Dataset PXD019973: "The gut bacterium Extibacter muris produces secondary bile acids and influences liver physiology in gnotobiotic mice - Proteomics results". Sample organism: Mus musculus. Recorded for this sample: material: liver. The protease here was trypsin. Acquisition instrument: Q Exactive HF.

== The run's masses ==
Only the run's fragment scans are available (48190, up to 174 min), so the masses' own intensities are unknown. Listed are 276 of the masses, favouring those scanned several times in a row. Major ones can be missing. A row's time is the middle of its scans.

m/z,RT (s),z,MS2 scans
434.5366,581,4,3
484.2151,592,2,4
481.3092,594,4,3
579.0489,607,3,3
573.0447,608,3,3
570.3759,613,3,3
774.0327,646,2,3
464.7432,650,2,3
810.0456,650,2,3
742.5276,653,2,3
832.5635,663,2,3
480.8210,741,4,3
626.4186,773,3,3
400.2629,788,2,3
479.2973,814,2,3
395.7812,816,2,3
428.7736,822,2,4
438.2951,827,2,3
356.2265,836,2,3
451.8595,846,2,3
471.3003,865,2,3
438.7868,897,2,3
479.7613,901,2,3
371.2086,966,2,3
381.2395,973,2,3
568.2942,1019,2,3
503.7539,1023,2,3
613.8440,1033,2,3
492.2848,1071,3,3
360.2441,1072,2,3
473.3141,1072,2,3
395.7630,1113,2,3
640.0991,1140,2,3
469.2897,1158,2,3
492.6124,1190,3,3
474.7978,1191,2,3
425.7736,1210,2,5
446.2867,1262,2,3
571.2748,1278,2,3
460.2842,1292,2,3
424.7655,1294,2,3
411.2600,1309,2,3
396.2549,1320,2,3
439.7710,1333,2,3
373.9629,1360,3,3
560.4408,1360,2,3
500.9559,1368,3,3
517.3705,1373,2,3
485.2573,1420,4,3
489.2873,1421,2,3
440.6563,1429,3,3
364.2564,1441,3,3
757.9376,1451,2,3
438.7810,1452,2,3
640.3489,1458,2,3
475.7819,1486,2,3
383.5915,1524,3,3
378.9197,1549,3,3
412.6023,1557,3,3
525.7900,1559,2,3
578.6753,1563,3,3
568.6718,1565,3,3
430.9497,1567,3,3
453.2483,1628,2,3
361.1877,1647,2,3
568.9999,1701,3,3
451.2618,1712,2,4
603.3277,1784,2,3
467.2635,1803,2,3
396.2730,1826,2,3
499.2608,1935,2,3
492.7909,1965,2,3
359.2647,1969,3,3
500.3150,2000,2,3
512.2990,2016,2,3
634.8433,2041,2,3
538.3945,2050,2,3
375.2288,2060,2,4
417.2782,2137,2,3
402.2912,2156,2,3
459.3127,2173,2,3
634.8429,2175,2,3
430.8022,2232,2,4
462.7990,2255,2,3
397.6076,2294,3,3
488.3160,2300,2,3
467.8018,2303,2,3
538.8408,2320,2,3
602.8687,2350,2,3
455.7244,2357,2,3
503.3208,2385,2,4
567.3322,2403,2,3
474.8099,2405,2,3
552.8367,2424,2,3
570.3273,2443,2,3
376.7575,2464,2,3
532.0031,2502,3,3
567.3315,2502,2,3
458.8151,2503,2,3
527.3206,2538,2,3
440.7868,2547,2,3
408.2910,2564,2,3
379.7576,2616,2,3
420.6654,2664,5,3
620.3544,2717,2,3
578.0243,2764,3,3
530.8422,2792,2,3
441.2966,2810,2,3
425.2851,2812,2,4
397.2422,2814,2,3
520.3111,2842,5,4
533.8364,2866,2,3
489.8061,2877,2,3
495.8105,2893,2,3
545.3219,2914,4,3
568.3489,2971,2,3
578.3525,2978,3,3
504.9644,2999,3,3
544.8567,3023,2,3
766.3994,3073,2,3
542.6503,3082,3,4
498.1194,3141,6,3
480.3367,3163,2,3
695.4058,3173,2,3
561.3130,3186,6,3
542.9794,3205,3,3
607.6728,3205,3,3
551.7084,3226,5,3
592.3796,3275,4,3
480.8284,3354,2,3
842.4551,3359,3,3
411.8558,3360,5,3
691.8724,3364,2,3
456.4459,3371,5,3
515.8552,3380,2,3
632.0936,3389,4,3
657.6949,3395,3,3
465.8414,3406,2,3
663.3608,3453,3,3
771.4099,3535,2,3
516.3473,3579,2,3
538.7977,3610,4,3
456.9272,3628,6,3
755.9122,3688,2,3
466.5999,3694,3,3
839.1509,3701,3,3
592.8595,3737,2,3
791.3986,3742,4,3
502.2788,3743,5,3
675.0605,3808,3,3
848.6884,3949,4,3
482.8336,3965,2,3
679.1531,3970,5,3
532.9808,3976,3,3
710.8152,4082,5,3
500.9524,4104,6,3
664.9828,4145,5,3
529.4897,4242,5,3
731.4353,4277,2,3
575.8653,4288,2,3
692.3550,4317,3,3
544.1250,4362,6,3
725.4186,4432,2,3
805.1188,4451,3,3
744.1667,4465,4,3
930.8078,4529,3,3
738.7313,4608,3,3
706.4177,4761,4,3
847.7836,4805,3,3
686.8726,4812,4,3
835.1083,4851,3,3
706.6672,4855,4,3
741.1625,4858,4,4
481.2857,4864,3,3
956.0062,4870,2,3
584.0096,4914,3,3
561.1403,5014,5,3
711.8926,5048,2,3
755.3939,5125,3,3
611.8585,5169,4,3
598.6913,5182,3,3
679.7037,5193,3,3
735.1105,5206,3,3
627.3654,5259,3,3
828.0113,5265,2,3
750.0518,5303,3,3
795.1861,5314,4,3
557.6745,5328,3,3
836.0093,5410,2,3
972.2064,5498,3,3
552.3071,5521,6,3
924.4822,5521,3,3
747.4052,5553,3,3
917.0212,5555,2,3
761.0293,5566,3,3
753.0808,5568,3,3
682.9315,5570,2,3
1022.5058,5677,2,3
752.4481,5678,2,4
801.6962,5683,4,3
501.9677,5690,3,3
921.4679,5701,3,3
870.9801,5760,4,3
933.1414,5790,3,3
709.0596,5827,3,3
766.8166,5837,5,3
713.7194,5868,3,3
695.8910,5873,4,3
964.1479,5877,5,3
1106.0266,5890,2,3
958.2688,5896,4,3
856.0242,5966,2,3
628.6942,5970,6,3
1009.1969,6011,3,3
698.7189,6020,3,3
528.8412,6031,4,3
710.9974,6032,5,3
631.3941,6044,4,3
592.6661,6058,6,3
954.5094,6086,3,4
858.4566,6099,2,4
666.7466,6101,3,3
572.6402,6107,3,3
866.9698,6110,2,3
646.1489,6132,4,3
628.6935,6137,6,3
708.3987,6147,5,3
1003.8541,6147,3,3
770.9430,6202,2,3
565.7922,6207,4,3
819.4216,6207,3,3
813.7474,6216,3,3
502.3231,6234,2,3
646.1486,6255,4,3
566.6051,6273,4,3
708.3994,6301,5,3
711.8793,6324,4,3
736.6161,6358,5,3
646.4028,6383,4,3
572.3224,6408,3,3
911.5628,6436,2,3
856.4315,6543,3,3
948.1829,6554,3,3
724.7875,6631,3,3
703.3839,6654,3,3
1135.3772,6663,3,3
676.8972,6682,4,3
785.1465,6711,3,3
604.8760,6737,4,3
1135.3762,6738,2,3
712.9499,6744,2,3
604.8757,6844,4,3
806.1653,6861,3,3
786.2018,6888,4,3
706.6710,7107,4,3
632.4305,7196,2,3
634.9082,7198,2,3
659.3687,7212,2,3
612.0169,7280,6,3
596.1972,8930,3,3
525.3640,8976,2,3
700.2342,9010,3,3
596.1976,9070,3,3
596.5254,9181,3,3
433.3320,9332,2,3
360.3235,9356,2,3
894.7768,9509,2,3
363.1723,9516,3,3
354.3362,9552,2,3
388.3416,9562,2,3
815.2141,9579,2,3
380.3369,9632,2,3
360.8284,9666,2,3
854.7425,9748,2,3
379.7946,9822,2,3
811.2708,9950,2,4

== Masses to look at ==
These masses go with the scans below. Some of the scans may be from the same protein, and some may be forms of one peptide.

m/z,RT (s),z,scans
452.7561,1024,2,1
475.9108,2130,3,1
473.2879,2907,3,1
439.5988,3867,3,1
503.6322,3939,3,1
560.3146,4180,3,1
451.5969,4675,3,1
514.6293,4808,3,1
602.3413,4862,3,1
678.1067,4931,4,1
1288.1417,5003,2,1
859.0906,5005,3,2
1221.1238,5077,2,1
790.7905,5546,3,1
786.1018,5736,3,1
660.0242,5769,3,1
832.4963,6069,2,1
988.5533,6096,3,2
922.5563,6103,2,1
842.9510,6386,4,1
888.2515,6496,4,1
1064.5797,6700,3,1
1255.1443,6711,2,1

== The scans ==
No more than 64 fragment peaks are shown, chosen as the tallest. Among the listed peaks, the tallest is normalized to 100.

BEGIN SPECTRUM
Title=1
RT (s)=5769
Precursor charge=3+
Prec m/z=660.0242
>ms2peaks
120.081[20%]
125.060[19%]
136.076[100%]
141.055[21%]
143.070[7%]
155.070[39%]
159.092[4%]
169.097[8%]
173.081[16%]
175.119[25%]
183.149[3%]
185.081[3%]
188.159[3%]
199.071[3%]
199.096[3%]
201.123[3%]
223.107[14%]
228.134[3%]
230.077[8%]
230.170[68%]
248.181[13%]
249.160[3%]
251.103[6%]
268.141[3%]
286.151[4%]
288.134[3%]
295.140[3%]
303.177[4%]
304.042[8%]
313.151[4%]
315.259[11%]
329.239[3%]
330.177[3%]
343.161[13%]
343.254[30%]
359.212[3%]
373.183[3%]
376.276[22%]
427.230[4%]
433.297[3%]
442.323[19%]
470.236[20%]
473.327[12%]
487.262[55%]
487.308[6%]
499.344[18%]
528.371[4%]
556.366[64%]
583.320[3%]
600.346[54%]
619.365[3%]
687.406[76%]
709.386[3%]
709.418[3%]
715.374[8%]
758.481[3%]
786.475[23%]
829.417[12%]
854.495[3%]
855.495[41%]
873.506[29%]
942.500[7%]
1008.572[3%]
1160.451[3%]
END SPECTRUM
Identified fragments:
175.119 y1 +R
303.177 y2 +Q
487.262 y4 +PS
600.346 y5 +L
715.374 y6 +D
829.417 y7 +N
942.500 y8 +L
343.254 b1 +(tmt)-L
442.323 b2 +V
499.344 b3 +G
556.366 b4 +G
687.406 b5 +M
786.475 b6 +V
873.506 b7 +S
286.151 y2-NH3
373.183 y3-NH3
470.236 y4-NH3
583.320 y5-NH3
855.495 b7-H2O
315.259 a1
528.371 a4
758.481 a6
223.107 int SY-CO
228.134 int LN
230.077 int ND
251.103 int SY
295.140 int PSQ-H2O
313.151 int PSQ
343.161 int LND
136.076 imm(Y)
230.170 tag ion
Rank 1: (tmt)-LVGGMVSYLNDLPSQR
Confidence in the match: secure, 99%
Source protein: Peroxisomal acyl-coenzyme A oxidase 1 (Acox1, Q9R0H0)

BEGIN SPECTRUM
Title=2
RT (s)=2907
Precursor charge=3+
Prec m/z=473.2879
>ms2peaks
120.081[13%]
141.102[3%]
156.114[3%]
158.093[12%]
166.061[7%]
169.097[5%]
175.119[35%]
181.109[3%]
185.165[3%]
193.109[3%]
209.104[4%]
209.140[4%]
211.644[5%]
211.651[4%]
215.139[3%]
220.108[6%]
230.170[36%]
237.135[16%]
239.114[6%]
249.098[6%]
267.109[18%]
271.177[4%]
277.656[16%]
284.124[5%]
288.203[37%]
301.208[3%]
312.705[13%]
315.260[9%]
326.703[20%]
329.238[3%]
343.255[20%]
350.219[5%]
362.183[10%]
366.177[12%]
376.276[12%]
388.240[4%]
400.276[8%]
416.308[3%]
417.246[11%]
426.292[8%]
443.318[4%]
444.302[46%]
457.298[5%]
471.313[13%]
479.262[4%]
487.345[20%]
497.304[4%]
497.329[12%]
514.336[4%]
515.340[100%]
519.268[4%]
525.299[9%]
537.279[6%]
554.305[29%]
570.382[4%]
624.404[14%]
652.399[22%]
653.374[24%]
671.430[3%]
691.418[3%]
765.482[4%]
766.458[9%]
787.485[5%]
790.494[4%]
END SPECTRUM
Identified fragments:
175.119 y1 +R
288.203 y2 +L
417.246 y3 +E
554.305 y4 +H
277.656 y4²⁺
653.374 y5 +V
766.458 y6 +L
343.255 b1 +(tmt)-I
444.302 b2 +T
515.340 b3 +A
652.399 b4 +H
326.703 b4²⁺
765.482 b5 +L
158.093 y1-NH3
271.177 y2-NH3
537.279 y4-NH3
426.292 b2-H2O
497.329 b3-H2O
315.260 a1
416.308 a2
487.345 a3
624.404 a4
181.109 int AH-CO
209.104 int AH
209.140 int VH-CO
237.135 int VH
239.114 int HE-CO
249.098 int HE-H2O
267.109 int HE
350.219 int HLV
366.177 int VHE
479.262 int LVHE
230.170 tag ion
Rank 1: (tmt)-ITAHLVHELR
Confidence in the match: secure, 99%
Source protein: 3-ketoacyl-CoA thiolase, mitochondrial (Acaa2, Q8BWT1)

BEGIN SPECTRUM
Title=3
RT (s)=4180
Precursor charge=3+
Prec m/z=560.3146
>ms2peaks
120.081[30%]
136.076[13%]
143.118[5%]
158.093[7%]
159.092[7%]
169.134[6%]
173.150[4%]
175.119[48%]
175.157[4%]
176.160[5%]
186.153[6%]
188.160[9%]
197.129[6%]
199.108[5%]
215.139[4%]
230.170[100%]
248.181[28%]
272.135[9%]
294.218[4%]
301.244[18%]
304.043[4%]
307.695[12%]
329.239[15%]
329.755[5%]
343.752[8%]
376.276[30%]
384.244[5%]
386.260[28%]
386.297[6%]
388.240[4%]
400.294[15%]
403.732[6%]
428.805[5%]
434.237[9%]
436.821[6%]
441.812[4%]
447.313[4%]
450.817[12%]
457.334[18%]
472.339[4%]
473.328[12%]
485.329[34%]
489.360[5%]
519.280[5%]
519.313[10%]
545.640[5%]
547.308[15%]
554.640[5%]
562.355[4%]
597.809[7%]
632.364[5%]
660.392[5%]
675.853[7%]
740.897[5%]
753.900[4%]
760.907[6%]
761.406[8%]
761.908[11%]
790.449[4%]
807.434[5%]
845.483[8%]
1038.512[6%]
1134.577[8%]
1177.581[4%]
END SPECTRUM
Identified fragments:
175.119 y1 +R
845.483 y8
597.809 y11²⁺ +PTE(na)
675.853 y13²⁺ +GV
329.239 b1 +(tmt)-V
386.260 b2 +G
485.329 b3 +V
158.093 y1-NH3
272.135 y2-NH3
1177.581 y11-NH3
301.244 a1
457.334 a3
554.640 prec-NH3³⁺
230.170 tag ion
Rank 1: (tmt)-VGVPTETGALTLNR and a sodium ion in place of a proton (+21.982 Da), position not fixed by the fragments
Confidence in the match: uncertain, 40%
Source protein: 3-ketoacyl-CoA thiolase, mitochondrial (Acaa2, Q8BWT1), if the peptide is right

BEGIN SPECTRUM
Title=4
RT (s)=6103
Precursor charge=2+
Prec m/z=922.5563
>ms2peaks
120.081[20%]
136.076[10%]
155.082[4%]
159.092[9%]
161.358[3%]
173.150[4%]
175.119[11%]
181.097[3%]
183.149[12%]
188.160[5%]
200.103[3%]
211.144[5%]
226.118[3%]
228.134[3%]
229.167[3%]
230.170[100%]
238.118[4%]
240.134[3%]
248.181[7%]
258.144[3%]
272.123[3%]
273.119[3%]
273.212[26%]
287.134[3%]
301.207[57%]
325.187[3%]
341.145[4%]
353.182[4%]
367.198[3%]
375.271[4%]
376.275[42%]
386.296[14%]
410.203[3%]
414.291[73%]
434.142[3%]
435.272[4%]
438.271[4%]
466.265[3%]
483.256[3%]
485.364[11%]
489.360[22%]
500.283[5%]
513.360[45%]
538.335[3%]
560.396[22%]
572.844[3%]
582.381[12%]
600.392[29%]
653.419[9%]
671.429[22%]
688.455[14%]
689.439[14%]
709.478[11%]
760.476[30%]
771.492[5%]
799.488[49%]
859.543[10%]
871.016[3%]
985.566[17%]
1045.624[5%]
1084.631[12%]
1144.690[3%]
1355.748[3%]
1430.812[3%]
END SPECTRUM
Identified fragments:
376.275 y1 +K(tmt)
489.360 y2 +L
560.396 y3 +A
689.439 y4 +E
760.476 y5 +A
859.543 y6 +V
1045.624 y7 +W
1430.812 y11
301.207 b1 +(tmt)-A
414.291 b2 +L
513.360 b3 +V
600.392 b4 +S
671.429 b5 +A
799.488 b6 +Q
985.566 b7 +W
1084.631 b8 +V
1355.748 b11 +AEA
582.381 b4-H2O
653.419 b5-H2O
273.212 a1
386.296 a2
485.364 a3
771.492 a6
200.103 int AQ
240.134 int VSA-H2O
258.144 int VSA
272.123 int AEA
287.134 int SAQ
159.092 imm(W)
230.170 tag ion
Rank 1: (tmt)-ALVSAQWVAEALK(tmt)
Confidence in the match: secure, 99%
Source protein: 3-mercaptopyruvate sulfurtransferase (Mpst, Q99J99)

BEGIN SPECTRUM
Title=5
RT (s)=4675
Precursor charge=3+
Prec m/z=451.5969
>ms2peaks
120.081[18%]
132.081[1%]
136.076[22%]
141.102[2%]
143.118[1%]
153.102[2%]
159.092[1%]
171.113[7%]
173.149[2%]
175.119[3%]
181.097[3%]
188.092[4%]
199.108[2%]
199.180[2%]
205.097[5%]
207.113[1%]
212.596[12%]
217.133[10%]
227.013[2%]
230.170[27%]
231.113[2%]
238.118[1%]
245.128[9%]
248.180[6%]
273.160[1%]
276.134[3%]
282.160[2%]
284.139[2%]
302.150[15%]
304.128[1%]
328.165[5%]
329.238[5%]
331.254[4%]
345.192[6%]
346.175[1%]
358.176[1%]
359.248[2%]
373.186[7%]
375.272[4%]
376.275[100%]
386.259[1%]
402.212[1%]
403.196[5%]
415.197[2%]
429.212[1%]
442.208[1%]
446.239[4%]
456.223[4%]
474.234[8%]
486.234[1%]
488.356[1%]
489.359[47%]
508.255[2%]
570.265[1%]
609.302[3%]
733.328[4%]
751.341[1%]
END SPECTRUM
Identified fragments:
376.275 y1 +K(tmt)
489.359 y2 +L
199.108 b2 +TP
346.175 b3 +F
403.196 b4 +G
474.234 b5 +A
751.341 b8 +YGG
359.248 y1-NH3
181.097 b2-H2O
328.165 b3-H2O
456.223 b5-H2O
733.328 b8-H2O
171.113 a2
446.239 a5
205.097 int FG
217.133 int PF-CO
245.128 int PF
276.134 int FGA
302.150 int PFG
373.186 int PFGA
120.081 imm(F)
136.076 imm(Y)
230.170 tag ion
Rank 1: TPFGAYGGLLK(tmt)
Confidence in the match: secure, 99%
Source protein: 3-ketoacyl-CoA thiolase, mitochondrial (Acaa2, Q8BWT1)

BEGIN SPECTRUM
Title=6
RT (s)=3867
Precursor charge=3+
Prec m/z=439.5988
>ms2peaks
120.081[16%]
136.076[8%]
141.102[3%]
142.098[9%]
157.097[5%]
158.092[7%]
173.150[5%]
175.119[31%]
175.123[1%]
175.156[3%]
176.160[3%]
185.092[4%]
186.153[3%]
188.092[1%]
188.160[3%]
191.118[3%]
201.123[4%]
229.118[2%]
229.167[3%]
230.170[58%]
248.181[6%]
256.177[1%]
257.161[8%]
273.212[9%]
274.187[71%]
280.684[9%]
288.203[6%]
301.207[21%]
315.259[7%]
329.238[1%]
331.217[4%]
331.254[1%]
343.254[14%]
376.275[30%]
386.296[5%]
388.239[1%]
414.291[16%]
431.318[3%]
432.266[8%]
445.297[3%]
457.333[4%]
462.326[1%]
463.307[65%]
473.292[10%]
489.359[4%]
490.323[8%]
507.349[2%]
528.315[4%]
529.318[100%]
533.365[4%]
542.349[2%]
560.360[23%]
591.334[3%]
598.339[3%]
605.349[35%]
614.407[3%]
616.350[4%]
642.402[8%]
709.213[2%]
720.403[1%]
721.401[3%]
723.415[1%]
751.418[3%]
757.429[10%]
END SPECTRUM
Identified fragments:
376.275 y1 +K(tmt)
463.307 y2 +S
560.360 y3 +P
280.684 y3²⁺
301.207 b1 +(tmt)-A
414.291 b2 +L
529.318 b3 +D
642.402 b4 +L
757.429 b5 +D
445.297 y2-H2O
542.349 y3-H2O
273.212 a1
386.296 a2
614.407 a4
157.097 int PS-CO
185.092 int PS
201.123 int LD-CO
229.118 int LD
230.170 tag ion
Rank 1: (tmt)-ALDLDPSK(tmt)
Confidence in the match: secure, 99%
Source protein: 3-ketoacyl-CoA thiolase, mitochondrial (Acaa2, Q8BWT1)

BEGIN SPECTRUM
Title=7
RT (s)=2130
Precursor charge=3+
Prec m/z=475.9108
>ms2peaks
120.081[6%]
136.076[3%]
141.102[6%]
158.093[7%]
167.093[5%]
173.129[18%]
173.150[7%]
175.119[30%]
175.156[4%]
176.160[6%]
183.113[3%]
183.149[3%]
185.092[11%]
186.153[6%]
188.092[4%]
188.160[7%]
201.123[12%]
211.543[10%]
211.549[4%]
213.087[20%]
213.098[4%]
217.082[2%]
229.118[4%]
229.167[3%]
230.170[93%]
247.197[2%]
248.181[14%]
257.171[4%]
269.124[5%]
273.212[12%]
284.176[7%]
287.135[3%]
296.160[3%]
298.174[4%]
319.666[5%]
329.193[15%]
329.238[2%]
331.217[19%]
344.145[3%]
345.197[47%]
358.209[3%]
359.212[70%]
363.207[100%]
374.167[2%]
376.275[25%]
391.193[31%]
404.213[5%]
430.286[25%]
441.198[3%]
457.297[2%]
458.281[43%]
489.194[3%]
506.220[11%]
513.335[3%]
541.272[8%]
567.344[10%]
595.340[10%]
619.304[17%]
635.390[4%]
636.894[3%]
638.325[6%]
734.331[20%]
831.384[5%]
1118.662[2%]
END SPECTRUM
Identified fragments:
175.119 y1 +R
391.193 y3 +SE
506.220 y4 +D
619.304 y5 +I
734.331 y6 +D
831.384 y7 +P
359.212 b1 +(tmt)-E
458.281 b2 +V
595.340 b3 +H
298.174 b3²⁺
404.213 b5²⁺ +PD
158.093 y1-NH3
287.135 y2-NH3
374.167 y3-NH3
489.194 y4-NH3
331.217 a1
430.286 a2
567.344 a3
344.145 int DID
441.198 int PDID
230.170 tag ion
Rank 1: (tmt)-EVHPDIDSER
Confidence in the match: secure, 99%
Source protein: Peroxisomal acyl-coenzyme A oxidase 2 (Acox2, Q9QXD1)

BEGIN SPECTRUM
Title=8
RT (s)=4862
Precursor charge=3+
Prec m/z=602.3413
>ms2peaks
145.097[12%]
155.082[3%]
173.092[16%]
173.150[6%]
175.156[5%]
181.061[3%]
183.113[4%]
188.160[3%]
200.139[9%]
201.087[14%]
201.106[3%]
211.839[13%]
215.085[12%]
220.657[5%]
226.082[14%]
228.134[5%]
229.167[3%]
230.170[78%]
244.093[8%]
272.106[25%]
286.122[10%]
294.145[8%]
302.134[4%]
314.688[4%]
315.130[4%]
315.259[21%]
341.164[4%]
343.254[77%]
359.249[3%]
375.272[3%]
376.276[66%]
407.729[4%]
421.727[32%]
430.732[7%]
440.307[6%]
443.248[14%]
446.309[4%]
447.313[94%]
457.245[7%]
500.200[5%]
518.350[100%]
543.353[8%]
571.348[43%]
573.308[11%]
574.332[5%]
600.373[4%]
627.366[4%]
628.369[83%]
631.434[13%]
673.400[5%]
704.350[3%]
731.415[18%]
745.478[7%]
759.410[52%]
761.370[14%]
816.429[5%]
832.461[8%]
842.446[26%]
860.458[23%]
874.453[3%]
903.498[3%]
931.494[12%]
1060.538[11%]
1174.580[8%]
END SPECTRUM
Identified fragments:
376.276 y1 +K(tmt)
447.313 y2 +A
518.350 y3 +A
631.434 y4 +L
745.478 y5 +N
343.254 b1 +(tmt)-L
440.307 b2 +P
571.348 b3 +M
628.369 b4 +G
759.410 b5 +M
860.458 b6 +T
931.494 b7 +A
1060.538 b8 +E
1174.580 b9 +N
359.249 y1-NH3
842.446 b6-H2O
315.259 a1
543.353 a3
600.373 a4
731.415 a5
832.461 a6
903.498 a7
145.097 int TA-CO
155.082 int TA-H2O
173.092 int TA
200.139 int NL-CO
201.087 int AE
226.082 int EN-H2O
228.134 int NL
244.093 int EN
286.122 int PMG
302.134 int TAE
315.130 int AEN
230.170 tag ion
Rank 1: (tmt)-LPMGMTAENLAAK(tmt)
Confidence in the match: secure, 99%
Source protein: 3-ketoacyl-CoA thiolase, mitochondrial (Acaa2, Q8BWT1)

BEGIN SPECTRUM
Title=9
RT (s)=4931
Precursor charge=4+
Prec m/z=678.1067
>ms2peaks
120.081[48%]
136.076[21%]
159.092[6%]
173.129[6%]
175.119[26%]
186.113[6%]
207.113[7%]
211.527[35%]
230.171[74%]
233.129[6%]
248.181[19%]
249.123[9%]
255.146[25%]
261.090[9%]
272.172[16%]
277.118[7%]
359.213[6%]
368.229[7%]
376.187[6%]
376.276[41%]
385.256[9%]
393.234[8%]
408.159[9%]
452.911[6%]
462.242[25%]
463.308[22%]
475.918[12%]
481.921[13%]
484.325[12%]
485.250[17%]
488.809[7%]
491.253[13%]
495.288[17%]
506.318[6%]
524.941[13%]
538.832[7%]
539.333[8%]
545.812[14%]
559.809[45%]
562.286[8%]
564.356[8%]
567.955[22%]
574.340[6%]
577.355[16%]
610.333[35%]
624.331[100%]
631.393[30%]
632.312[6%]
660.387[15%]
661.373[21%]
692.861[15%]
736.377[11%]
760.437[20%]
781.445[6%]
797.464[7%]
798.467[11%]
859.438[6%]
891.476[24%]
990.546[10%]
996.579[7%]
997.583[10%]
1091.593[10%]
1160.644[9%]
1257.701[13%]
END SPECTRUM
Identified fragments:
175.119 y1 +R
272.172 y2 +P
385.256 y3 +L
484.325 y4 +V
631.393 y5 +F
760.437 y6 +E
891.476 y7 +M
990.546 y8 +V
1091.593 y9 +T
359.213 b1 +(tmt)-E
632.312 b4 +SGE
495.288 b5²⁺ +K(tmt)
559.809 b6²⁺ +E
624.331 b7²⁺ +E
692.861 b8²⁺ +H
462.242 b8³⁺
736.377 b9²⁺ +S
491.253 b9³⁺
255.146 y2-NH3
368.229 y3-NH3
249.123 int FT
261.090 int ME
277.118 int EF
376.187 int EFV
408.159 int MEF
120.081 imm(F)
230.171 tag ion
Rank 1: (tmt)-ESGEK(tmt)EEHSFTVMEFVLPR
Confidence in the match: secure, 99%
Source protein: Murinoglobulin-1 (Mug1, P28665)

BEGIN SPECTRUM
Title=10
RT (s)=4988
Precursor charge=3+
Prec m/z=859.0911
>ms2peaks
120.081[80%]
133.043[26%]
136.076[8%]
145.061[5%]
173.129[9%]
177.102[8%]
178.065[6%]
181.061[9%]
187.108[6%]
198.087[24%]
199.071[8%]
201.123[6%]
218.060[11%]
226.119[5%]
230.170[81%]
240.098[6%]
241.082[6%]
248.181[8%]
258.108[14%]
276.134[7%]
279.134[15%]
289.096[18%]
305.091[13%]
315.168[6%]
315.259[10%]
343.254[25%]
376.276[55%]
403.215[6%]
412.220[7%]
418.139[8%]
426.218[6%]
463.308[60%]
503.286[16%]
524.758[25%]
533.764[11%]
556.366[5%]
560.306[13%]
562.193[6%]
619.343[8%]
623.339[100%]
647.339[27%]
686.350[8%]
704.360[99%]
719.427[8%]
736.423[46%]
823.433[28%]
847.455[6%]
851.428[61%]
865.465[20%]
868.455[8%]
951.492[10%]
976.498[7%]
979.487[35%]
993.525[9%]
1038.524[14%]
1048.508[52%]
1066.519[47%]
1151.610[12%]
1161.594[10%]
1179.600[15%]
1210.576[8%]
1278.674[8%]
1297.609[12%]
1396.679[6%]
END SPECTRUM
Identified fragments:
376.276 y1 +K(tmt)
463.308 y2 +S
623.339 y3 +C(cam)
736.423 y4 +I
865.465 y5 +E
993.525 y6 +Q
1210.576 y8 +GC(cam)
1297.609 y9 +S
1396.679 y10 +V
343.254 b1 +(tmt)-L
503.286 b2 +C(cam)
560.306 b3 +G
647.339 b4 +S
704.360 b5 +G
851.428 b6 +F
979.487 b7 +Q
1066.519 b8 +S
1179.600 b9 +I
1278.674 b10 +V
847.455 y5-H2O
976.498 y6-NH3
686.350 b5-H2O
1048.508 b8-H2O
1161.594 b9-H2O
315.259 a1
619.343 a4
823.433 a6
951.492 a7
1038.524 a8
1151.610 a9
145.061 int GS
173.129 int SI-CO
187.108 int VS
201.123 int SI
218.060 int C(cam)G
240.098 int QE-H2O
258.108 int QE
276.134 int FQ
289.096 int C(cam)Q
305.091 int C(cam)GS
418.139 int C(cam)QE
120.081 imm(F)
133.043 imm(C(cam))
230.170 tag ion
Rank 1: (tmt)-LC(cam)GSGFQSIVSGC(cam)QEIC(cam)SK(tmt)
Confidence in the match: probable, 90%
Source protein: 3-ketoacyl-CoA thiolase, mitochondrial (Acaa2, Q8BWT1)

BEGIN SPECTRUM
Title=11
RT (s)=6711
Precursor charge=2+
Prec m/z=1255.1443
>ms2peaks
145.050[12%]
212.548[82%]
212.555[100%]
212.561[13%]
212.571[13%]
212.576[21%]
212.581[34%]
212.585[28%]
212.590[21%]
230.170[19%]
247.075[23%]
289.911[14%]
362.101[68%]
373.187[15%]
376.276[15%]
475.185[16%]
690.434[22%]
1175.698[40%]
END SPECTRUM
Identified fragments:
376.276 y1 +K(tmt)
690.434 y4 +SVQ
1175.698 y8
247.075 b2 +DM
362.101 b3 +D
475.185 b4 +L
373.187 int PQF
230.170 tag ion
Rank 1: DMDLIDVNEAFAPQFLSVQK(tmt)
Confidence in the match: probable, 90%
Source protein: 3-ketoacyl-CoA thiolase, mitochondrial (Acaa2, Q8BWT1)

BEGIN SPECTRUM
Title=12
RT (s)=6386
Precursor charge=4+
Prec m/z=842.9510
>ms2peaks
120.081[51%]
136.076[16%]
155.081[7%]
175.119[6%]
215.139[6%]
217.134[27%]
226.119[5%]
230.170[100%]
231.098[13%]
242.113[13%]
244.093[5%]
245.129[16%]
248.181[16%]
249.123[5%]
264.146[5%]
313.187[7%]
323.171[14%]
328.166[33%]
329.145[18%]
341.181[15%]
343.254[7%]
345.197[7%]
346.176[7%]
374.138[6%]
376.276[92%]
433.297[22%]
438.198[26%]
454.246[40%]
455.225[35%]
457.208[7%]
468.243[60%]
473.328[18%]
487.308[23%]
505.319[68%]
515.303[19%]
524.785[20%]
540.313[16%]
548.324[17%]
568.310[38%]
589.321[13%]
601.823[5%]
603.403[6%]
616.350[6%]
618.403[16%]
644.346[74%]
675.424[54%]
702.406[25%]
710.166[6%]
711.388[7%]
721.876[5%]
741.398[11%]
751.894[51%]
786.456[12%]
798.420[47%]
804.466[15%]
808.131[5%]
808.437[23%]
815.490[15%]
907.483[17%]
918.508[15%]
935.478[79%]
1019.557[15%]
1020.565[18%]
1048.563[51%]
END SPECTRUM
Identified fragments:
376.276 y1 +K(tmt)
505.319 y2 +E
618.403 y3 +L
675.424 y4 +G
804.466 y5 +E
918.508 y6 +N
1019.557 y7 +T
345.197 b1 +(tmt)-D
515.303 b3 +GI
644.346 b4 +E
741.398 b5 +P
798.420 b6 +G
935.478 b7 +H
468.243 b7²⁺
1048.563 b8 +I
524.785 b8²⁺
601.823 b10²⁺ +PG
751.894 b13²⁺ +SVN
808.437 b14²⁺ +I
786.456 y5-H2O
487.308 a3
616.350 a4
907.483 a7
1020.565 a8
155.081 int PG
215.139 int LT
217.134 int PF-CO
231.098 int TE
242.113 int PGS
244.093 int NE
245.129 int PF
249.123 int FT
328.166 int PFT-H2O
341.181 int PGSV
346.176 int PFT
455.225 int PGSVN
568.310 int PGSVNI
120.081 imm(F)
230.170 tag ion
Rank 1: (tmt)-DGIEPGHIPGSVNIPFTEFLTNEGLEK(tmt)
Confidence in the match: secure, 99%
Source protein: 3-mercaptopyruvate sulfurtransferase (Mpst, Q99J99)

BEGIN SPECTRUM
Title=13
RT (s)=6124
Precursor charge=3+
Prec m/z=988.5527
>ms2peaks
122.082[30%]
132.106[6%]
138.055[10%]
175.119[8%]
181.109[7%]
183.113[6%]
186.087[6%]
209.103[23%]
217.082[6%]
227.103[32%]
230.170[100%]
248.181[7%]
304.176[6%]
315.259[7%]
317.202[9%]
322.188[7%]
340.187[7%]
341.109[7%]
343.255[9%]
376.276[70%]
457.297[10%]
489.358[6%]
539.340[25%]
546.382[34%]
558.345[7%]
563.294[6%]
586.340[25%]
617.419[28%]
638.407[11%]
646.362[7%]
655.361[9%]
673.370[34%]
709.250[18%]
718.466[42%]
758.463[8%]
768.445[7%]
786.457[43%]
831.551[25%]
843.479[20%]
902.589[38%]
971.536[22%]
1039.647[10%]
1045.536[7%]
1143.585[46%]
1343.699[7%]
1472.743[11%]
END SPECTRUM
Identified fragments:
376.276 y1 +K(tmt)
489.358 y2 +L
546.382 y3 +G
617.419 y4 +A
718.466 y5 +T
831.551 y6 +L
902.589 y7 +A
1039.647 y8 +H
343.255 b1 +(tmt)-I
457.297 b2 +N
586.340 b3 +E
673.370 b4 +S
786.457 b5 +I
843.479 b6 +G
971.536 b7 +Q
1143.585 b9 +GD
1343.699 b11 +LS
1472.743 b12 +E
655.361 b4-H2O
768.445 b5-H2O
315.259 a1
558.345 a3
758.463 a5
181.109 int HA-CO
186.087 int GQ
209.103 int HA
217.082 int ES
227.103 int PE
322.188 int LHA
340.187 int ELP
230.170 tag ion
Rank 1: (tmt)-INESIGQGDLSELPELHALTAGLK(tmt)
Confidence in the match: secure, 99%
Source protein: Peroxisomal acyl-coenzyme A oxidase 1 (Acox1, Q9R0H0)

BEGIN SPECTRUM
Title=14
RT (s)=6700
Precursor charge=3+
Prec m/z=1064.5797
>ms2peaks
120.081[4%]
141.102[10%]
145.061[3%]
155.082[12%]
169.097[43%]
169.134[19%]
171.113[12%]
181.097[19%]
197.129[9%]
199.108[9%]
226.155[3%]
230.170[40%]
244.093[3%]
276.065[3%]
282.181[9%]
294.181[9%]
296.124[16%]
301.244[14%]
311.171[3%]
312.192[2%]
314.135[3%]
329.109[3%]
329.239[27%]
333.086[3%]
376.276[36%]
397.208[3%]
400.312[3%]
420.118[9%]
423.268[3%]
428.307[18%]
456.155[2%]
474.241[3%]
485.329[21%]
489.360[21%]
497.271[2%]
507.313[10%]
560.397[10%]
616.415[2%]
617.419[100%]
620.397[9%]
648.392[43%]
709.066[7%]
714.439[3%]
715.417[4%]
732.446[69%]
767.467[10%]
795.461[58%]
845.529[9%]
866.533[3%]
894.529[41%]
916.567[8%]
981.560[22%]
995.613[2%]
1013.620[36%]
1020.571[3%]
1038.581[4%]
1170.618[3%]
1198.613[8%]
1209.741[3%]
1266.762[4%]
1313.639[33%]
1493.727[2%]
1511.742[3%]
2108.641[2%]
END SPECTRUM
Identified fragments:
376.276 y1 +K(tmt)
489.360 y2 +L
560.397 y3 +A
617.419 y4 +G
732.446 y5 +N(deam)
845.529 y6 +I
423.268 y6²⁺
916.567 y7 +A
1013.620 y8 +P
507.313 y8²⁺
1209.741 y10 +PV
1266.762 y11 +G
329.239 b1 +(tmt)-V
428.307 b2 +V
485.329 b3 +G
648.392 b4 +Y
795.461 b5 +F
894.529 b6 +V
981.560 b7 +S
1038.581 b8 +G
1198.613 b9 +C(cam)
1313.639 b10 +D
1511.742 b12 +PT
715.417 y5-NH3
1020.571 b8-H2O
1493.727 b12-H2O
301.244 a1
400.312 a2
620.397 a4
767.467 a5
866.533 a6
1170.618 a9
141.102 int PA-CO
145.061 int SG
155.082 int GP
169.097 int PA
169.134 int PV-CO
171.113 int GI
181.097 int PT-H2O
197.129 int PV
199.108 int PT
244.093 int N(deam)GA
276.065 int C(cam)D
282.181 int PAI
294.181 int PVP
296.124 int DPT-H2O
312.192 int PTI
314.135 int DPT
333.086 int GC(cam)D
397.208 int PAIN(deam)
420.118 int SGC(cam)D
120.081 imm(F)
230.170 tag ion
Rank 1: (tmt)-VVGYFVSGC(cam)DPTIMGIGPVPAIN(deam)GALK(tmt)
Confidence in the match: secure, 99%
Source protein: 3-ketoacyl-CoA thiolase, mitochondrial (Acaa2, Q8BWT1)

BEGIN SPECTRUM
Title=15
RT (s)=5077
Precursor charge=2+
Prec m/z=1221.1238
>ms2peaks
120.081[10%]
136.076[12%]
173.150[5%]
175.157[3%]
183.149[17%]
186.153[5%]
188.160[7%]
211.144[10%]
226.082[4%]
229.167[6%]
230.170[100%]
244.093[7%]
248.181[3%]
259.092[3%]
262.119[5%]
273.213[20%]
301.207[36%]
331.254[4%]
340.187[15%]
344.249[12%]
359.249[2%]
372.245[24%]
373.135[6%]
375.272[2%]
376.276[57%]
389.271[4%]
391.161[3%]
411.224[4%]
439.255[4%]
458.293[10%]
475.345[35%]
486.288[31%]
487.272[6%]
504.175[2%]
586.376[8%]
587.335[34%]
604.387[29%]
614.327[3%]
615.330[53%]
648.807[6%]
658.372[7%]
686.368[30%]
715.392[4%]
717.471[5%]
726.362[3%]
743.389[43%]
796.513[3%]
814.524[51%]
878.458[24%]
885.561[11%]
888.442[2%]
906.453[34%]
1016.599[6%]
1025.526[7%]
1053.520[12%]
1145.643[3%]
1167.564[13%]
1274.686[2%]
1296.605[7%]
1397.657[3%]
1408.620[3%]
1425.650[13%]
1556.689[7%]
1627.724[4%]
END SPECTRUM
Identified fragments:
376.276 y1 +K(tmt)
475.345 y2 +V
604.387 y3 +E
717.471 y4 +I
814.524 y5 +P
885.561 y6 +A
1016.599 y7 +M
1145.643 y8 +E
1274.686 y9 +E
301.207 b1 +(tmt)-A
372.245 b2 +A
486.288 b3 +N
615.330 b4 +E
686.368 b5 +A
743.389 b6 +G
906.453 b7 +Y
1053.520 b8 +F
1167.564 b9 +N
1296.605 b10 +E
1425.650 b11 +E
1556.689 b12 +M
1627.724 b13 +A
359.249 y1-NH3
586.376 y3-H2O
796.513 y5-H2O
726.362 b6-NH3
888.442 b7-H2O
1408.620 b11-NH3
273.213 a1
344.249 a2
458.293 a3
587.335 a4
658.372 a5
715.392 a6
878.458 a7
1025.526 a8
1397.657 a11
183.149 int PI-CO
211.144 int PI
226.082 int NE-H2O
244.093 int NE
259.092 int EE
262.119 int FN
340.187 int PIE
373.135 int NEE
391.161 int FNE
411.224 int APIE
439.255 int PIEV
504.175 int NEEM
120.081 imm(F)
136.076 imm(Y)
230.170 tag ion
Rank 1: (tmt)-AANEAGYFNEEMAPIEVK(tmt)
Confidence in the match: secure, 99%
Source protein: 3-ketoacyl-CoA thiolase, mitochondrial (Acaa2, Q8BWT1)

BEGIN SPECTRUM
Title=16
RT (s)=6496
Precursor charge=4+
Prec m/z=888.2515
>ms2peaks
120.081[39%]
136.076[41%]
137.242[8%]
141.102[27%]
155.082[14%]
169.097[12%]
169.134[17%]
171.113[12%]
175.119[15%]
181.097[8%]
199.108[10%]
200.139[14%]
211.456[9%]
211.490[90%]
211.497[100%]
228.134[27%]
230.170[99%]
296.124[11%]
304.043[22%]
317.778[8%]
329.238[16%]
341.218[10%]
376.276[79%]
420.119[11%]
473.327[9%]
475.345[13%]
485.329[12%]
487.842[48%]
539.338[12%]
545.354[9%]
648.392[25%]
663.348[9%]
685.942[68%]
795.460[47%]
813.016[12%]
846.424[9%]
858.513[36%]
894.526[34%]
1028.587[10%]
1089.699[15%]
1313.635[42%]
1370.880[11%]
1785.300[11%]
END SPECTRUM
Identified fragments:
376.276 y1 +K(tmt)
487.842 y5²⁺
1089.699 y6 +N(deam)
545.354 y6²⁺
1370.880 y9 +PAI
685.942 y9²⁺
329.238 b1 +(tmt)-V
485.329 b3 +VG
648.392 b4 +Y
795.460 b5 +F
894.526 b6 +V
1313.635 b10
141.102 int PA-CO
155.082 int GP
169.097 int PA
171.113 int GI
181.097 int PT-H2O
199.108 int PT
228.134 int GIG
420.119 int SGC(cam)D
120.081 imm(F)
136.076 imm(Y)
230.170 tag ion
Rank 1: (tmt)-VVGYFVSGC(cam)DPTIMGIGPVPAIN(deam)GALK(tmt)K(tmt) as its M+1 isotope
Confidence in the match: probable, 90%
Source protein: 3-ketoacyl-CoA thiolase, mitochondrial (Acaa2, Q8BWT1)

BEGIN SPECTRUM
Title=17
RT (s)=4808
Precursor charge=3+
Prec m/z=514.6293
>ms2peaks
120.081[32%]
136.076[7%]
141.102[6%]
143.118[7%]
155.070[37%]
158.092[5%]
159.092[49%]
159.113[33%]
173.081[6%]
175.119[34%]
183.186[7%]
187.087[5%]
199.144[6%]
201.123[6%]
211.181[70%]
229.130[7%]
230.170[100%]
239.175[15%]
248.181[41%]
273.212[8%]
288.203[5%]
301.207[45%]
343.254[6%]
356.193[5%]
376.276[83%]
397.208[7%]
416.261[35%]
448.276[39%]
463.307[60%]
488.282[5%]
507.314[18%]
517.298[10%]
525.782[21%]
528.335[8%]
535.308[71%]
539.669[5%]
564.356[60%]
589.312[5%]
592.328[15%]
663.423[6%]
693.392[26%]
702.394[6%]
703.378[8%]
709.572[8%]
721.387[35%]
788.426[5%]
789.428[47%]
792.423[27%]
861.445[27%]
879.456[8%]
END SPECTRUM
Identified fragments:
376.276 y1 +K(tmt)
463.307 y2 +S
564.356 y3 +T
663.423 y4 +V
301.207 b1 +(tmt)-A
448.276 b2 +F
535.308 b3 +S
721.387 b4 +W
792.423 b5 +A
879.456 b6 +S
517.298 b3-H2O
703.378 b4-H2O
861.445 b6-H2O
273.212 a1
507.314 a3
693.392 a4
201.123 int VT
120.081 imm(F)
159.092 imm(W)
230.170 tag ion
Rank 1: (tmt)-AFSWASVTSK(tmt)
Confidence in the match: secure, 99%
Source protein: Ras GTPase-activating protein-binding protein 2 (G3bp2, P97379)

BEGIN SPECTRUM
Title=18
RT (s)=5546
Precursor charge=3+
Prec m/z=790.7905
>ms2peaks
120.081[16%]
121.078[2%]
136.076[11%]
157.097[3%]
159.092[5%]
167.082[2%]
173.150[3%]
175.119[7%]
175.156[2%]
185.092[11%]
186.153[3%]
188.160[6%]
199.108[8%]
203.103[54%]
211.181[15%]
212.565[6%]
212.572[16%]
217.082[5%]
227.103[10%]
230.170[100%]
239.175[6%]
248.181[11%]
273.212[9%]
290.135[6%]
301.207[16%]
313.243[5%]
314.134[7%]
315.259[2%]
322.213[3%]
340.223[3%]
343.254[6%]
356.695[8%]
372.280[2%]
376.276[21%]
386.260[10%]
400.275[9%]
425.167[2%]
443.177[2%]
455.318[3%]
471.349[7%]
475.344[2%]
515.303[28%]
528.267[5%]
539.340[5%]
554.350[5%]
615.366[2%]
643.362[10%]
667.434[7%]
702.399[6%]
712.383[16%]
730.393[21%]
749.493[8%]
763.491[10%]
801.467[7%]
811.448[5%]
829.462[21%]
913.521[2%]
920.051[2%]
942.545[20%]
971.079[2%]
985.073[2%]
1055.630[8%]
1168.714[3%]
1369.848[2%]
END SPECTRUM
Identified fragments:
203.103 y2 +PS
290.135 y3 +S
301.207 b1 +(tmt)-A
400.275 b2 +V
515.303 b3 +D
643.362 b4 +Q
730.393 b5 +S
829.462 b6 +V
942.545 b7 +L
1055.630 b8 +L
1168.714 b9 +L
763.491 b10²⁺ +K(tmt)
920.051 b13²⁺ +PES
185.092 y2-H2O
712.383 b5-H2O
811.448 b6-H2O
273.212 a1
372.280 a2
615.366 a4
702.399 a5
801.467 a6
199.108 int PE-CO
217.082 int ES
227.103 int PE
314.134 int PES
443.177 int PESE
455.318 int K(tmt)P
471.349 int LK(tmt)
230.170 tag ion
Rank 1: (tmt)-AVDQSVLLLK(tmt)PESELSPS
Confidence in the match: secure, 99%
Source protein: Murinoglobulin-1 (Mug1, P28665)

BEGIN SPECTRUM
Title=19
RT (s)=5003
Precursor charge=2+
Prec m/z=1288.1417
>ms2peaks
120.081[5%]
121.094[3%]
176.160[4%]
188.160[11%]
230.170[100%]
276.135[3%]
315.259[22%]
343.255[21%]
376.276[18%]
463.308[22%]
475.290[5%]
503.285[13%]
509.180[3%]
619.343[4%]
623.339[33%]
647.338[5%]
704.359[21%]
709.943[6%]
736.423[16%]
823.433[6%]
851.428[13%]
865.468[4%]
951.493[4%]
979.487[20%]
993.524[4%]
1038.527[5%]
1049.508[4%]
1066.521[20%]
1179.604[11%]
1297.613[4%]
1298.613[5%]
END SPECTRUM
The same neutral mass as scan 10, at another charge and at about the same time. Recurring here: scan 10's b9, y1, y2, y3, y4, y5, y6 and y9.
Identified fragments:
376.276 y1 +K(tmt)
463.308 y2 +S
623.339 y3 +C(cam)
736.423 y4 +I
865.468 y5 +E
993.524 y6 +Q
1297.613 y9 +SGC(cam)
343.255 b1 +(tmt)-L
503.285 b2 +C(cam)
647.338 b4 +GS
704.359 b5 +G
851.428 b6 +F
979.487 b7 +Q
1066.521 b8 +S
1179.604 b9 +I
315.259 a1
475.290 a2
619.343 a4
823.433 a6
951.493 a7
1038.527 a8
276.135 int FQ
120.081 imm(F)
230.170 tag ion
1298.613 y9 M+1
Rank 1: (tmt)-LC(cam)GSGFQSIVSGC(cam)QEIC(cam)SK(tmt)
Confidence in the match: secure, 99%
Source protein: 3-ketoacyl-CoA thiolase, mitochondrial (Acaa2, Q8BWT1)

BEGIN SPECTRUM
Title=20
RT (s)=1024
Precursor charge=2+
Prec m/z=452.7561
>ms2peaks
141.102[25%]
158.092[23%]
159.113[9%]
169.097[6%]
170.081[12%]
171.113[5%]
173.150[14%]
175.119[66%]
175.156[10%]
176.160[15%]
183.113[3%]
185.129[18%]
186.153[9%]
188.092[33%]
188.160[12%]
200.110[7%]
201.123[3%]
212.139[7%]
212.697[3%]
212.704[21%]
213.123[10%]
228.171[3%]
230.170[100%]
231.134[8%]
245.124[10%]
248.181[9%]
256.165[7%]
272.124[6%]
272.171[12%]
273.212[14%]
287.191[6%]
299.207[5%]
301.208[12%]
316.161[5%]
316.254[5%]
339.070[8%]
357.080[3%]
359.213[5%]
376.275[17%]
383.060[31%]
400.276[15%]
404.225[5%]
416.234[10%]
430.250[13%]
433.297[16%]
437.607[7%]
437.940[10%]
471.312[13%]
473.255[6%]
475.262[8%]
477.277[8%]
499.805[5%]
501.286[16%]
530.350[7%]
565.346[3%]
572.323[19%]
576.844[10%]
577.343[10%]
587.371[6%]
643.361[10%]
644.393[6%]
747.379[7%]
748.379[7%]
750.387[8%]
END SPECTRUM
Identified fragments:
175.119 y1 +R
404.225 y4 +AAS
475.262 y5 +A
301.208 b1 +(tmt)-A
430.250 b2 +E
501.286 b3 +A
572.323 b4 +A
643.361 b5 +A
158.092 y1-NH3
245.124 y2-NH3
316.161 y3-NH3
273.212 a1
272.124 int EAA
230.170 tag ion
Rank 1: (tmt)-AEAAASR
Confidence in the match: secure, 99%
Source protein: RRP15-like protein (Rrp15, Q9CYX7)

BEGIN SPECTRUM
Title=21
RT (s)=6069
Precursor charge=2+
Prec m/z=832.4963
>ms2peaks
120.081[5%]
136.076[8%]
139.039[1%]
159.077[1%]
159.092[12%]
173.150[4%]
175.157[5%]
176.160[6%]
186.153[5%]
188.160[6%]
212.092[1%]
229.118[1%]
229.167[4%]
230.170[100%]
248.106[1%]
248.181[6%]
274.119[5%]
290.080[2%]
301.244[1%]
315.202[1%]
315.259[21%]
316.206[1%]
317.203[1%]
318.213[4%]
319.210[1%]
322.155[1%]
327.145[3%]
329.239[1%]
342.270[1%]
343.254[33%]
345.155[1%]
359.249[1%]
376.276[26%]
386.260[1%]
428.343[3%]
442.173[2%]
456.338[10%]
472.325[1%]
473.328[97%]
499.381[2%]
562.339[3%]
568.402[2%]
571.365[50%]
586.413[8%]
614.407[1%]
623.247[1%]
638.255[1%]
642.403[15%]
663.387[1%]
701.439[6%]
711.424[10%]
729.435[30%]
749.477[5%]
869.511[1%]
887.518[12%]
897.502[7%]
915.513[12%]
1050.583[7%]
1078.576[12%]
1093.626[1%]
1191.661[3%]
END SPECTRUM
Identified fragments:
376.276 y1 +K(tmt)
473.328 y2 +P
586.413 y3 +L
749.477 y4 +Y
1093.626 y7 +ASW
343.254 b1 +(tmt)-L
456.338 b2 +L
571.365 b3 +D
642.403 b4 +A
729.435 b5 +S
915.513 b6 +W
1078.576 b7 +Y
1191.661 b8 +L
359.249 y1-NH3
568.402 y3-H2O
711.424 b5-H2O
897.502 b6-H2O
315.259 a1
428.343 a2
614.407 a4
701.439 a5
887.518 a6
1050.583 a7
159.077 int AS
229.118 int LD
274.119 int SW
327.145 int ASW-H2O
345.155 int ASW
136.076 imm(Y)
159.092 imm(W)
230.170 tag ion
Rank 1: (tmt)-LLDASWYLPK(tmt)
Confidence in the match: secure, 99%
Source protein: 3-mercaptopyruvate sulfurtransferase (Mpst, Q99J99)

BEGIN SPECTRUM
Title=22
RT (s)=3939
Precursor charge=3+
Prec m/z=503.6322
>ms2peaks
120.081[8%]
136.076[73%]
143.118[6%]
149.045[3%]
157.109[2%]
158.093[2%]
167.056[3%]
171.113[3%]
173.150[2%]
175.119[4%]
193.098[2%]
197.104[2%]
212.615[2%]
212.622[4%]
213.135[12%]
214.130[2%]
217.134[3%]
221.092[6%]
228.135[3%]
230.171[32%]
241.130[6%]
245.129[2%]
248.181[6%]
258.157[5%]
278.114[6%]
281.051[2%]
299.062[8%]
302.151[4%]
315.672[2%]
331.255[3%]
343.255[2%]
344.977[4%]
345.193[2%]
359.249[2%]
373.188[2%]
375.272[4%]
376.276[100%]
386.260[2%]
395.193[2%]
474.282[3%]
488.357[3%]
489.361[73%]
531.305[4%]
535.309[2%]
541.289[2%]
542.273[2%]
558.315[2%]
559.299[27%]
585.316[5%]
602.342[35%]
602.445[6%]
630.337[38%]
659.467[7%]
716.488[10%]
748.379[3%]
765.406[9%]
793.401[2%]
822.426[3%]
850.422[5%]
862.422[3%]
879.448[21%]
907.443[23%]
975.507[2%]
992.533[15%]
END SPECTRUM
Relative to scan 5, the neutral mass is about 156.11 Da heavier. The peaks in common include scan 5's y1 and y2. Moved by the same mass: that scan's b4 to 559.299 (b5 here), b5 to 630.337 (b6 here), b8 to 907.443 (b9 here).
Identified fragments:
376.276 y1 +K(tmt)
489.361 y2 +L
602.445 y3 +L
659.467 y4 +G
716.488 y5 +G
258.157 b2 +RT
559.299 b5 +PFG
630.337 b6 +A
315.672 b6²⁺
793.401 b7 +Y
850.422 b8 +G
907.443 b9 +G
359.249 y1-NH3
241.130 b2-NH3
541.289 b5-H2O
542.273 b5-NH3
531.305 a5
602.342 a6
765.406 a7
822.426 a8
879.448 a9
143.118 int GL-CO
171.113 int GL
193.098 int YG-CO
217.134 int PF-CO
221.092 int YG
228.135 int GGL
245.129 int PF
278.114 int YGG
302.151 int PFG
373.188 int PFGA
120.081 imm(F)
136.076 imm(Y)
230.171 tag ion
Rank 1: RTPFGAYGGLLK(tmt)
Confidence in the match: secure, 99%
Source protein: 3-ketoacyl-CoA thiolase, mitochondrial (Acaa2, Q8BWT1)

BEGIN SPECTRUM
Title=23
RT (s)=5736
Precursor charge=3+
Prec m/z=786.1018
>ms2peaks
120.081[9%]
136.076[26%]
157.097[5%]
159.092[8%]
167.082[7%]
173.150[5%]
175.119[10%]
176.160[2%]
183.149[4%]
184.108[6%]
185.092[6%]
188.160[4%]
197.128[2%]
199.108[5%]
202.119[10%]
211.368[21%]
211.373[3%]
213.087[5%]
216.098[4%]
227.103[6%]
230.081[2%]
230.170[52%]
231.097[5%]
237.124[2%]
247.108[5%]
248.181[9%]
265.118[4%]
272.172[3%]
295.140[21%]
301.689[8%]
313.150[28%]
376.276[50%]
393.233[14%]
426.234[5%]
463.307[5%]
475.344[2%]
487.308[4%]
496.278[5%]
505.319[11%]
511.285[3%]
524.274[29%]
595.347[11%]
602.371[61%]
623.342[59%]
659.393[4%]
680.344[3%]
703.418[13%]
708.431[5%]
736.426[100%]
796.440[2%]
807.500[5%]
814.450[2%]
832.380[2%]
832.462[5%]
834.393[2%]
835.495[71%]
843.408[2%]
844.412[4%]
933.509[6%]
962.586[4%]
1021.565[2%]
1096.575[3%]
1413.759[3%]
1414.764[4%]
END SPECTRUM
Identified fragments:
376.276 y1 +K(tmt)
505.319 y2 +E
602.371 y3 +P
301.689 y3²⁺
703.418 y4 +T
832.462 y5 +E
933.509 y6 +T
1096.575 y7 +Y
393.233 b1 +(tmt)-Y
524.274 b2 +M
623.342 b3 +V
736.426 b4 +L
835.495 b5 +V
487.308 y2-H2O
814.450 y5-H2O
496.278 a2
595.347 a3
708.431 a4
807.500 a5
157.097 int PS-CO
167.082 int PS-H2O
185.092 int PS
197.128 int VP
199.108 int TP
213.087 int TE-H2O
216.098 int SQ
227.103 int PE
231.097 int TE
237.124 int YT-CO
247.108 int YT-H2O
265.118 int YT
295.140 int PSQ-H2O
313.150 int PSQ
426.234 int PSQL
136.076 imm(Y)
230.170 tag ion
Rank 1: (tmt)-YMVLVPSQLYTETPEK(tmt)
Confidence in the match: secure, 99%
Source protein: Murinoglobulin-1 (Mug1, P28665) (or a close relative)

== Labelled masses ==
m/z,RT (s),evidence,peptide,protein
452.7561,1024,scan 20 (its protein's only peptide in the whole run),(tmt)-AEAAASR,Rrp15 (rests on one peptide)
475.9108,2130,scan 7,(tmt)-EVHPDIDSER,Acox2
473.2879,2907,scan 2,(tmt)-ITAHLVHELR,Acaa2
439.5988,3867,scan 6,(tmt)-ALDLDPSK(tmt),Acaa2
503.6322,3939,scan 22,RTPFGAYGGLLK(tmt),Acaa2
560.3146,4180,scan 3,"(tmt)-VGVPTETGALTLNR plus a sodium ion in place of a proton (+21.982 Da), site not determined (only a guess)","Acaa2, if the peptide is right"
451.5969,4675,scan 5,TPFGAYGGLLK(tmt),Acaa2
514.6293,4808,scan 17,(tmt)-AFSWASVTSK(tmt),G3bp2
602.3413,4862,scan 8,(tmt)-LPMGMTAENLAAK(tmt),Acaa2
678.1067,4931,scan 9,(tmt)-ESGEK(tmt)EEHSFTVMEFVLPR,Mug1
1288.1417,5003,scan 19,(tmt)-LC(cam)GSGFQSIVSGC(cam)QEIC(cam)SK(tmt),Acaa2
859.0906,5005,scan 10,(tmt)-LC(cam)GSGFQSIVSGC(cam)QEIC(cam)SK(tmt),Acaa2
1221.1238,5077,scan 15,(tmt)-AANEAGYFNEEMAPIEVK(tmt),Acaa2
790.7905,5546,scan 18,(tmt)-AVDQSVLLLK(tmt)PESELSPS,Mug1
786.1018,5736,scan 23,(tmt)-YMVLVPSQLYTETPEK(tmt),Mug1 (or a close relative)
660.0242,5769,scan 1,(tmt)-LVGGMVSYLNDLPSQR,Acox1
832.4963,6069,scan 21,(tmt)-LLDASWYLPK(tmt),Mpst
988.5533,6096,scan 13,(tmt)-INESIGQGDLSELPELHALTAGLK(tmt),Acox1
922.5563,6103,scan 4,(tmt)-ALVSAQWVAEALK(tmt),Mpst
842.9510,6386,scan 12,(tmt)-DGIEPGHIPGSVNIPFTEFLTNEGLEK(tmt),Mpst
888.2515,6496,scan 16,(tmt)-VVGYFVSGC(cam)DPTIMGIGPVPAIN(deam)GALK(tmt)K(tmt) as its M+1 isotope,Acaa2
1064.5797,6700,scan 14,(tmt)-VVGYFVSGC(cam)DPTIMGIGPVPAIN(deam)GALK(tmt),Acaa2
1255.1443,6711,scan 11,DMDLIDVNEAFAPQFLSVQK(tmt),Acaa2

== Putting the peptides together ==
- Scans 1 and 13: 2 peptides of Peroxisomal acyl-coenzyme A oxidase 1 (Acox1, Q9R0H0). These scans cover residues 355-378 and 447-462 of its 661 residues.
- Scans 2, 5, 6, 8, 10, 11, 14, 15, 16, 19 and 22: 10 peptides of 3-ketoacyl-CoA thiolase, mitochondrial (Acaa2, Q8BWT1). These scans cover residues 14-25, 91-109, 159-171, 192-209, 279-306, 313-340 and 361-370 of its 397 residues. Scan 3 may belong here too.
- Scans 4, 12 and 21: 3 peptides of 3-mercaptopyruvate sulfurtransferase (Mpst, Q99J99). These scans cover residues 9-21, 31-40 and 198-224 of its 297 residues.
- Scans 9, 18 and 23: 3 peptides of Murinoglobulin-1 (Mug1, P28665). These scans cover residues 31-46, 210-228 and 591-608 of its 1476 residues. 1 of the peptides could also come from a close relative.